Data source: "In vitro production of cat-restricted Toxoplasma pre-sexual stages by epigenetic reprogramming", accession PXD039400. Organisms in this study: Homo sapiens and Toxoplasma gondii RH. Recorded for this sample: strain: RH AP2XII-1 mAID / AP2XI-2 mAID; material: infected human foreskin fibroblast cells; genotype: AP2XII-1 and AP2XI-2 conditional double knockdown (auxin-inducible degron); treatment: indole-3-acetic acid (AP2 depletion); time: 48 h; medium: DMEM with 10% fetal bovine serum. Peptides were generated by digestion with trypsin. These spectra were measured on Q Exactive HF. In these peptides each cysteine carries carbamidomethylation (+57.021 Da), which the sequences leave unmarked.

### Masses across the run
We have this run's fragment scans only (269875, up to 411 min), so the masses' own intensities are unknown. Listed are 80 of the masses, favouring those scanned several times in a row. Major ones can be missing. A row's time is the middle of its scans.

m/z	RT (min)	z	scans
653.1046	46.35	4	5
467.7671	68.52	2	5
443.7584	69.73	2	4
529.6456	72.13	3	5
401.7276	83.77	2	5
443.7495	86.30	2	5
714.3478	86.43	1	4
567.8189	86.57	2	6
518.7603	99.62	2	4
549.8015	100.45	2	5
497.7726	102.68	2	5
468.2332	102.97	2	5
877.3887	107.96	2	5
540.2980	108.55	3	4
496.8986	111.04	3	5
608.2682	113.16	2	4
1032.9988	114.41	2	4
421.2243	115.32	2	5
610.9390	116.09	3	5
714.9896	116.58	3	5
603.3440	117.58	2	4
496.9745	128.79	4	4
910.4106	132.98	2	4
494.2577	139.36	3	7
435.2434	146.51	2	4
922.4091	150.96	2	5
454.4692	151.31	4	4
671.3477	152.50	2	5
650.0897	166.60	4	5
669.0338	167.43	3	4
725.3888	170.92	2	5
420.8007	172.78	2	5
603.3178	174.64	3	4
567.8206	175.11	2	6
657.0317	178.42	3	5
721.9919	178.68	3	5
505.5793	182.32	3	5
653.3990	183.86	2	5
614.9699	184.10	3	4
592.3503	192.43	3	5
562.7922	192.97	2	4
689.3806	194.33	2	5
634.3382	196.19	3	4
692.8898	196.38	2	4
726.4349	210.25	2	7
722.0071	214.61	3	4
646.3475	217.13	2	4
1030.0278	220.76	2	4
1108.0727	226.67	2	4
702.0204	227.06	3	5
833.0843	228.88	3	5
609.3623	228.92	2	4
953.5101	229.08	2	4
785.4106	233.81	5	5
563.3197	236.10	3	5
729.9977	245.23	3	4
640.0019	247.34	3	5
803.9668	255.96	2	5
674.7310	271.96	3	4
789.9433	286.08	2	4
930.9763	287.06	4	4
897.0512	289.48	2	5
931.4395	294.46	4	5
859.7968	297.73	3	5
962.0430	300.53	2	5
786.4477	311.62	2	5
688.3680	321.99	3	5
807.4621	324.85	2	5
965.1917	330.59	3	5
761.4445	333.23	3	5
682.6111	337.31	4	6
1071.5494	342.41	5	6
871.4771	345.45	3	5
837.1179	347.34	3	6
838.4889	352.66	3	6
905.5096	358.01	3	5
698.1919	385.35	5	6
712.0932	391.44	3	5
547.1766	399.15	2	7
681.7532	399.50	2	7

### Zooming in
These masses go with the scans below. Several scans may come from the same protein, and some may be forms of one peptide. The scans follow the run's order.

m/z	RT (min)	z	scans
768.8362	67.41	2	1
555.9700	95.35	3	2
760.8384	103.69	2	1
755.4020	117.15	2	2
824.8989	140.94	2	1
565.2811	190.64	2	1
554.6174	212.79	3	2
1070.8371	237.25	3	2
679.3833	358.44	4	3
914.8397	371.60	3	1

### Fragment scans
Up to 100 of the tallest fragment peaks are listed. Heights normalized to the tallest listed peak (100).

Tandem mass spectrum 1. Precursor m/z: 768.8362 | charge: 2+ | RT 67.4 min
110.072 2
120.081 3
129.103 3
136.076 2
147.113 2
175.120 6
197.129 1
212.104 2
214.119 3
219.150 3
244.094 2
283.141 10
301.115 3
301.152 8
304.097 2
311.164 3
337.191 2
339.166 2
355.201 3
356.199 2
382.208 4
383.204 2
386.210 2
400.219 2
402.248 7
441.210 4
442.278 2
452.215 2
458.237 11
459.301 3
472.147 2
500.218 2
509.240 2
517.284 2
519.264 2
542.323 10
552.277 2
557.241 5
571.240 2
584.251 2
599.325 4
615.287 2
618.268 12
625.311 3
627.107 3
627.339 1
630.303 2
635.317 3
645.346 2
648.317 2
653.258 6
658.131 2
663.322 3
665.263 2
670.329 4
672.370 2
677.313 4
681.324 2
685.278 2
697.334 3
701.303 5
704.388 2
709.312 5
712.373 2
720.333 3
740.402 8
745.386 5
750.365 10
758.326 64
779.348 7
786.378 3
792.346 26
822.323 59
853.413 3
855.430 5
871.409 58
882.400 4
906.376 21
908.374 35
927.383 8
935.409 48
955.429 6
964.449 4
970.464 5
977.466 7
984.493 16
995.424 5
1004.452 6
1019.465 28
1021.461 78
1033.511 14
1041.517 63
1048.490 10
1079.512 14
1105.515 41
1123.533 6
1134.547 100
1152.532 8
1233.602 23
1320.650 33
Labelled peaks: y1 +R (175.12); y4 +PGE (458.24); y5 +C (618.27); y7 +GM[Oxidation] (822.32); y8 +L (935.41); y9 +L (1048.49); y10 +G (1105.52); b3 +GMD (304.10); y4-NH3 (441.21); y6-CH4SO (701.30); y7-CH4SO (758.33); y8-CH4SO (871.41); y9-CH4SO (984.49); y10-CH4SO (1041.52); b5-NH3 (472.15); b6-H2O (584.25); b7-H2O (697.33)
Sequence: GMDQGLLGM[Oxidation]CPGER
Probability: 0.99
From: Peptidyl-prolyl cis-trans isomerase FKBP10 (FKBP10, Q96AY3, Homo sapiens)

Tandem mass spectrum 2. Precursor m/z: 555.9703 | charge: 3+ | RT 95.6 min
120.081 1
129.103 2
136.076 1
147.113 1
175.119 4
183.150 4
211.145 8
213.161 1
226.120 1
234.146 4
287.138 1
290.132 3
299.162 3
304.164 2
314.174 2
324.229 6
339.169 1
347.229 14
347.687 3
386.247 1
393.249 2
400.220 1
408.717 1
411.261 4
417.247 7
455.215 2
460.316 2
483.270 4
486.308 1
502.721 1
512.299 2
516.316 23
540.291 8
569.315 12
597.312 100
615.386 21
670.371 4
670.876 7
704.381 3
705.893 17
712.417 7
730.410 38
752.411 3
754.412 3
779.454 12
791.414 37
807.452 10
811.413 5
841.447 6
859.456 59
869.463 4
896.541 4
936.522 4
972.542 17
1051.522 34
Labelled peaks: y1 +R (175.12); y2 +E (304.16); y3 +I (417.25); y4 +V (516.32); y5 +V (615.39); y6 +D (730.41); y7 +E (859.46); y8 +L (972.54); b5 (483.27); b6 +G (540.29); b7 +G (597.31); b7^2 (299.16); b8^2 +P (347.69); b9 +L (807.45); b11 +ED (1051.52); y2-NH3 (287.14); y3-NH3 (400.22); y7-H2O (841.45); a6 (512.30); a7 (569.32); a9 (779.45); internal-PL-CO (183.15); internal-PL (211.15); internal-VI (213.16); internal-PAG (226.12); internal-DVV (314.17); internal-PLED (455.22)
Sequence: RASPAGGPLEDVVIER
Probability: 0.99
From: Peptidyl-prolyl cis-trans isomerase FKBP10 (FKBP10, Q96AY3, Homo sapiens)

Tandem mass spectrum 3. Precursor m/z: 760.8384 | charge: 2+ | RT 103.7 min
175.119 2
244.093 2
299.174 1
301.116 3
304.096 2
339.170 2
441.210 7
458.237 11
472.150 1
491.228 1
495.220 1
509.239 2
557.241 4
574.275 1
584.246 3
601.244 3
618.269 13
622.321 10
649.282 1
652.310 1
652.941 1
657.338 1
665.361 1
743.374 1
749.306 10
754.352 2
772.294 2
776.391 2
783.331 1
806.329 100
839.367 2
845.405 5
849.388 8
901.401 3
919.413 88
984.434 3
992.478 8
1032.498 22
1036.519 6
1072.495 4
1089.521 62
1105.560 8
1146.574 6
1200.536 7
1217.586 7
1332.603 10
Compared with scan 1, this peptide measures about 16.00 Da lighter. The peaks in common include that scan's b3, y1, y4 and y5. Moved by the same mass: scan 1's y7 to 806.33, y8 to 919.41, y9 to 1032.50, y10 to 1089.52.
Labelled peaks: y1 +R (175.12); y4 +PGE (458.24); y5 +C (618.27); y6 +M (749.31); y7 +G (806.33); y8 +L (919.41); y9 +L (1032.50); y10 +G (1089.52); y11 +Q (1217.59); y12 +D (1332.60); b3 +GMD (304.10); y4-NH3 (441.21); y5-NH3 (601.24); y8-H2O (901.40); y10-NH3 (1072.50); b5-NH3 (472.15); b6-H2O (584.25); b8-H2O (754.35); internal-DQ (244.09); internal-QGL (299.17); internal-DQG (301.12)
Sequence: GMDQGLLGMCPGER
Probability: 0.99
From: Peptidyl-prolyl cis-trans isomerase FKBP10 (FKBP10, Q96AY3, Homo sapiens)

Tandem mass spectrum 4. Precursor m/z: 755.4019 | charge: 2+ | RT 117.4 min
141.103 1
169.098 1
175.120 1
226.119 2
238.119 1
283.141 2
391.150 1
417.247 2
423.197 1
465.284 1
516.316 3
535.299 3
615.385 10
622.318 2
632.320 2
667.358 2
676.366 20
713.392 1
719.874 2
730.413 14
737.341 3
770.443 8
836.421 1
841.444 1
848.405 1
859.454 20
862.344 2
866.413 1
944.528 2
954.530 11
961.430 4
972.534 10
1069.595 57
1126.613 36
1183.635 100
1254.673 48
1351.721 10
Compared with scan 2, the neutral mass is about 156.10 Da lighter. Recurring here: scan 2's y1, y3, y4, y5, y6, y7 and y8.
Labelled peaks: y1 +R (175.12); y3 +IE (417.25); y4 +V (516.32); y5 +V (615.39); y6 +D (730.41); y7 +E (859.45); y8 +L (972.53); y9 +P (1069.60); y9^2 (535.30); y10 +G (1126.61); y11 +G (1183.64); y12 +A (1254.67); y13 +P (1351.72); y13^2 (676.37); y7-H2O (841.44); y8-H2O (954.53); y13-H2O^2 (667.36); b3-H2O (238.12); b6-H2O (423.20); internal-PA-CO (141.10); internal-PA (169.10); internal-PAG (226.12); internal-PAGG (283.14)
Sequence: ASPAGGPLEDVVIER
Probability: 0.99
From: Peptidyl-prolyl cis-trans isomerase FKBP10 (FKBP10, Q96AY3, Homo sapiens)

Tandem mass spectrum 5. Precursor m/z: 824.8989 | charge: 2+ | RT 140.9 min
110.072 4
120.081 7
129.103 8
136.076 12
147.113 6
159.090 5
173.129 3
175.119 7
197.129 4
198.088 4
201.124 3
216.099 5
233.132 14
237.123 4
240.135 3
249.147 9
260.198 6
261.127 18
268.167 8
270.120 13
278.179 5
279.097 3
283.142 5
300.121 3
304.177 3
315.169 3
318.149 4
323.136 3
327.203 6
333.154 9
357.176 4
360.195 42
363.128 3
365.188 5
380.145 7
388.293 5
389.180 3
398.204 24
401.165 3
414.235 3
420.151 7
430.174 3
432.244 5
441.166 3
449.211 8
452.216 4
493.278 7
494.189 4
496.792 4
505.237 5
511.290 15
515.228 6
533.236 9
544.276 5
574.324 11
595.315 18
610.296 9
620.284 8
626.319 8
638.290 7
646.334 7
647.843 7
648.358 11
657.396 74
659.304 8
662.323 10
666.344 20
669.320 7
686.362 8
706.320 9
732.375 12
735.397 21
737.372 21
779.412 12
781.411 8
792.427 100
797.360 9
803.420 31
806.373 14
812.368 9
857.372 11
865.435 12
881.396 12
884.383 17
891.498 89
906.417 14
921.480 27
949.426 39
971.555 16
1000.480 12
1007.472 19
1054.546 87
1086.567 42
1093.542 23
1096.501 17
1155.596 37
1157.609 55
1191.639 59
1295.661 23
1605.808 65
Labelled peaks: y1 +K (147.11); y2 +I (260.20); y6 (735.40); y7 +G (792.43); y8 +V (891.50); y9 +Y (1054.55); y10 +T (1155.60); b3 +GGT (216.10); b5 +YD (494.19); b8 +TYV (857.37); y1-H2O (129.10); y4-NH3 (574.32); b3-H2O (198.09); internal-SGW[Dioxidation] (363.13); internal-TYD (380.15); internal-GW[Dioxidation]L (389.18); internal-GSGW[Dioxidation] (420.15); Imm-Y (136.08); Imm-W (159.09)
Sequence: GGTYDTYVGSGW[Dioxidation]LIK
Probability: 0.85
From: Peptidyl-prolyl cis-trans isomerase FKBP10 (FKBP10, Q96AY3, Homo sapiens)

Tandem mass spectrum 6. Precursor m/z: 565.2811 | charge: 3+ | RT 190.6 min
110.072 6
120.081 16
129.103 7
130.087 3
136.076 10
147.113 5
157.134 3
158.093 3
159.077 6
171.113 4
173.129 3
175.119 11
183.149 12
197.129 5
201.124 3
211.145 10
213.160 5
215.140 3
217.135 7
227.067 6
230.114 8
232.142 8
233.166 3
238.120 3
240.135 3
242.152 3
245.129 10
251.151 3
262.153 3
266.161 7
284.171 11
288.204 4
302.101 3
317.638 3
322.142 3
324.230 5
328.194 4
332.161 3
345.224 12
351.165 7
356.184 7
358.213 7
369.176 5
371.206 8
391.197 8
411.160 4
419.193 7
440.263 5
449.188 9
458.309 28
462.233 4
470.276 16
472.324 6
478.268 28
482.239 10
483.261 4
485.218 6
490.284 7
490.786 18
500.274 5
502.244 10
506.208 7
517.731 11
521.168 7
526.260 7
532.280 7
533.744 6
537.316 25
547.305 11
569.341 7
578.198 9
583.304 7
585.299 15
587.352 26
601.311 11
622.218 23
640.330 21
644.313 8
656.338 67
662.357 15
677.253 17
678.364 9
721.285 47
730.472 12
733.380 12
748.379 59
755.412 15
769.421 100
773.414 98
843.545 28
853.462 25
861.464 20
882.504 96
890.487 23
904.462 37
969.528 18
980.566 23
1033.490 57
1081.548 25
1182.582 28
Labelled peaks: y1 +K (147.11); y2 +H (284.17); y3 +W[Dioxidation] (502.24); y4 +V (601.31); y5 +F (748.38); y6 +L (861.46); y8 +GY (1081.55); y10^2 +PT (640.33); b3 +EDG (302.10); y1-H2O (129.10); y1-NH3 (130.09); y2-H2O (266.16); y3-NH3 (485.22); y4-H2O (583.30); b2-H2O (227.07); Imm-H (110.07); Imm-F (120.08); Imm-Y (136.08)
Sequence: EDGLPTGYLFVW[Dioxidation]HK
Probability: 0.90
From: Peptidyl-prolyl cis-trans isomerase FKBP10 (FKBP10, Q96AY3, Homo sapiens)

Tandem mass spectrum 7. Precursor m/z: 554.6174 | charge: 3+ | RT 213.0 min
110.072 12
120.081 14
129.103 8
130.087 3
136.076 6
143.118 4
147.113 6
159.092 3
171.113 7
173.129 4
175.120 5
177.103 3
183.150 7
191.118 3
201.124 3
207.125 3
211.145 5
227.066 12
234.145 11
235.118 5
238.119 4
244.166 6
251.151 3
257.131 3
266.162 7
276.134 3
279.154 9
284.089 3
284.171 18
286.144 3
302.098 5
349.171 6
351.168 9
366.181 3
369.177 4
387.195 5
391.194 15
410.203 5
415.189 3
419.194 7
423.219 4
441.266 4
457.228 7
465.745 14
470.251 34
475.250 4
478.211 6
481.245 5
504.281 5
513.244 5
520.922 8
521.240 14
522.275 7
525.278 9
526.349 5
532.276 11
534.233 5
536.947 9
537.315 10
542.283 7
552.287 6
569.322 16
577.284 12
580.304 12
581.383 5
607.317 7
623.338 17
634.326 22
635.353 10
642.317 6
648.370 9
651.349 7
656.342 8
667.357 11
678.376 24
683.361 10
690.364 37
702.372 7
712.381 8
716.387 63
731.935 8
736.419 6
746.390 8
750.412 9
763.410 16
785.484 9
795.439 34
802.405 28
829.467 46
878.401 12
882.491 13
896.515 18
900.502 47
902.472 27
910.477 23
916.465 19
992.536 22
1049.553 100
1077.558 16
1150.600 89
Against scan 6, the neutral mass is about 31.99 Da lighter. Recurring here: scan 6's b3, y1 and y2. Moved by the same mass: that scan's y3 to 470.25, y4 to 569.32, y5 to 716.39, y6 to 829.47, y8 to 1049.55.
Labelled peaks: y1 +K (147.11); y2 +H (284.17); y3 +W (470.25); y4 +V (569.32); y5 +F (716.39); y6 +L (829.47); y7 +Y (992.54); y8 +G (1049.55); y8^2 (525.28); y9 +T (1150.60); b3 +EDG (302.10); b4 +L (415.19); y1-H2O (129.10); y1-NH3 (130.09); y2-H2O (266.16); y4-NH3 (552.29); b2-H2O (227.07); b3-H2O (284.09); internal-PTGY (419.19); internal-GYLF (481.25); internal-PTGYL (532.28); Imm-H (110.07); Imm-F (120.08); Imm-Y (136.08); Imm-W (159.09)
Sequence: EDGLPTGYLFVWHK
Probability: 0.99
From: Peptidyl-prolyl cis-trans isomerase FKBP10 (FKBP10, Q96AY3, Homo sapiens)
Apparently also in the isolation window: KAFAFHLDFPHPIIVEDSK (4+, m/z 553.55): y2 (234.15); y3 (349.17); y4 (478.21); y5 (577.28); y6 (690.36); b6 (702.37); y8 (900.50); b9 (1077.56)

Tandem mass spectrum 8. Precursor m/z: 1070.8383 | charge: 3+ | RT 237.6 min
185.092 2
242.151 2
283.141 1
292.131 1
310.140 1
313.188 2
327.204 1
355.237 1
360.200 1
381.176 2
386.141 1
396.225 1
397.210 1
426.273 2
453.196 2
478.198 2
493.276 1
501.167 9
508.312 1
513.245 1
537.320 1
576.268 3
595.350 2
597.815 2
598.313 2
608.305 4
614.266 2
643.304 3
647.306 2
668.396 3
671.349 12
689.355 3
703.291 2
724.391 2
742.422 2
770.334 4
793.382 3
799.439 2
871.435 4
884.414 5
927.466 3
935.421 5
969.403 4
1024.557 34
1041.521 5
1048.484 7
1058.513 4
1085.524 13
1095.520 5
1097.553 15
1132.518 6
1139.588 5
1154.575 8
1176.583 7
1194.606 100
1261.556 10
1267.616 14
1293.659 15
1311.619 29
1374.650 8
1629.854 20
Labelled peaks: y4 (508.31); y5 +S (595.35); y6 +F (742.42); y9 +PEE (1097.55); y10 +P (1194.61); y10^2 (597.82); y11 +V (1293.66); b3 +DPP (310.14); b4 +A (381.18); b6 +NL (608.31); b8 +FE (884.41); y6-H2O (724.39); y10-H2O (1176.58); b3-H2O (292.13); b5-NH3 (478.20); b19-H2O^2 (1048.48); a2 (185.09); internal-PAN (283.14); internal-PANL (396.23); internal-PPEE (453.20); internal-PPANL (493.28)
Sequence: DPPANLFEDM[Oxidation]DLNKDGEVPPEEFSTFIK
Probability: 0.90
From: Peptidyl-prolyl cis-trans isomerase FKBP10 (FKBP10, Q96AY3, Homo sapiens)

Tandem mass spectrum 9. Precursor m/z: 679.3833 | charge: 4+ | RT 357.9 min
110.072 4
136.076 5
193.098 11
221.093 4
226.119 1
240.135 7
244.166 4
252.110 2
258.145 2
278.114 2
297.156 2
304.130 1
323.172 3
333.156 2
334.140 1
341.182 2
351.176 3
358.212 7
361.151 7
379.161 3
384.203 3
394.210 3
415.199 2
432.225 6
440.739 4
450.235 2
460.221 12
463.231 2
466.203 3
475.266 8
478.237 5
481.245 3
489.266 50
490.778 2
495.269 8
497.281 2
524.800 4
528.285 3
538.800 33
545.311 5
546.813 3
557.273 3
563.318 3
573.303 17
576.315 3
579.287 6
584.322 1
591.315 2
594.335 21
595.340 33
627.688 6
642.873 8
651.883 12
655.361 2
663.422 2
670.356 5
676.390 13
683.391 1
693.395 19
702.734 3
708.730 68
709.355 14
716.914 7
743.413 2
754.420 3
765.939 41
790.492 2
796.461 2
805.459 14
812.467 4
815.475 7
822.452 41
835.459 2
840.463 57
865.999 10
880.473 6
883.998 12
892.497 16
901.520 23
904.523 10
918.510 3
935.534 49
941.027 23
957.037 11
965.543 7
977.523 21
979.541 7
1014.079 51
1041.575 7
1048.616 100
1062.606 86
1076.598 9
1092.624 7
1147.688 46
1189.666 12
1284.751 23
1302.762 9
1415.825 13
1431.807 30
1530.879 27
Labelled peaks: y2 +PK (244.17); y3 +N (358.21); y4 +H (495.27); y5 +V (594.34); y6 +D (709.36); y7 +I (822.45); y8 +L (935.53); y9 +L (1048.62); y10 +V (1147.69); y11 +H (1284.75); y11^2 (642.87); y12 +F (1431.81); y13 +V (1530.88); y13^2 (765.94); y15^2 +SL (866.00); y16^2 +A (901.52); y17^2 +Q (965.54); y18^2 +P (1014.08); y18^3 (676.39); y19^2 +P (1062.61); y19^3 (708.73); b2 +GY (221.09); b3 +G (278.11); b4 +T (379.16); b5 +V (478.24); b6 +I (591.32); y3-NH3 (341.18); y8-NH3 (918.51); y17-NH3^2 (957.04); b4-H2O (361.15); b5-H2O (460.22); b6-H2O (573.30); b7-H2O (670.36); a2 (193.10); a5 (450.24); a6 (563.32); internal-PQ (226.12); internal-GTV-H2O (240.14); internal-HN (252.11); internal-GTV (258.15); internal-PQA (297.16); internal-PPQ (323.17); internal-VHN (351.18); internal-VFH (384.20); internal-PPQA (394.21); internal-DVHN (466.20); internal-PPQAS (481.25); Imm-H (110.07); Imm-Y (136.08)
Sequence: GYGTVIPPQASLVFHVLLIDVHNPK
Probability: 0.99
From: Peptidyl-prolyl cis-trans isomerase FKBP10 (FKBP10, Q96AY3, Homo sapiens)

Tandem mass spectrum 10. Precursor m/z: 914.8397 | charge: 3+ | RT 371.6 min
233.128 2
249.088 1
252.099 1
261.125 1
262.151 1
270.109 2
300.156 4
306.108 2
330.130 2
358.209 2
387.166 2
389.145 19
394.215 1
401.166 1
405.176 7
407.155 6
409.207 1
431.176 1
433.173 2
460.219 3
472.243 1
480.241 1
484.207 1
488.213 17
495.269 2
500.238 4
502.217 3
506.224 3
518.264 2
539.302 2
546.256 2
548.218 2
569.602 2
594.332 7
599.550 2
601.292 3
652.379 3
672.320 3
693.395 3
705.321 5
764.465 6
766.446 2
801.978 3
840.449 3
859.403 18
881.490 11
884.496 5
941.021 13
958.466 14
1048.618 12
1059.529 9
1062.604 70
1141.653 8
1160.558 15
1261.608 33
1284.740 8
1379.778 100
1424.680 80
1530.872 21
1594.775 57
Labelled peaks: y3 +NPK (358.21); y4 +H (495.27); y5 +V (594.33); y9 (1048.62); y11 +HV (1284.74); y13 +VF (1530.87); y19^2 (1062.60); b2 +[Formyl]-GY (249.09); b3 +G (306.11); b4 +T (407.16); b5 +V (506.22); b4-H2O (389.15); b5-H2O (488.21); b6-H2O (601.29)
Sequence: [Formyl]-GYGTVIPPQASLVFHVLLIDVHNPK
Probability: 0.35
From: Peptidyl-prolyl cis-trans isomerase FKBP10 (FKBP10, Q96AY3, Homo sapiens), if the peptide is right

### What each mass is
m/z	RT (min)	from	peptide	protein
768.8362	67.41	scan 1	GMDQGLLGM[Oxidation]CPGER	FKBP10
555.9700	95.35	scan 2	RASPAGGPLEDVVIER	FKBP10
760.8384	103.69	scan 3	GMDQGLLGMCPGER	FKBP10
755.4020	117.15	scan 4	ASPAGGPLEDVVIER	FKBP10
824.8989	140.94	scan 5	GGTYDTYVGSGW[Dioxidation]LIK	FKBP10
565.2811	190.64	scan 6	EDGLPTGYLFVW[Dioxidation]HK	FKBP10
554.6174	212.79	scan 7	EDGLPTGYLFVWHK	FKBP10
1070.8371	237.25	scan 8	DPPANLFEDM[Oxidation]DLNKDGEVPPEEFSTFIK	FKBP10
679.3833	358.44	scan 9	GYGTVIPPQASLVFHVLLIDVHNPK	FKBP10
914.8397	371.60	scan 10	[Formyl]-GYGTVIPPQASLVFHVLLIDVHNPK (only a guess)	FKBP10, if the peptide is right

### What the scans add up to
- Scans 1, 2, 3, 4, 5, 6, 7, 8 and 9: 7 peptides of Peptidyl-prolyl cis-trans isomerase FKBP10 (FKBP10, Q96AY3, Homo sapiens). These scans cover residues 33-48, 198-226, 241-265 and 486-527 of its 582 residues. Scan 10 may belong here too.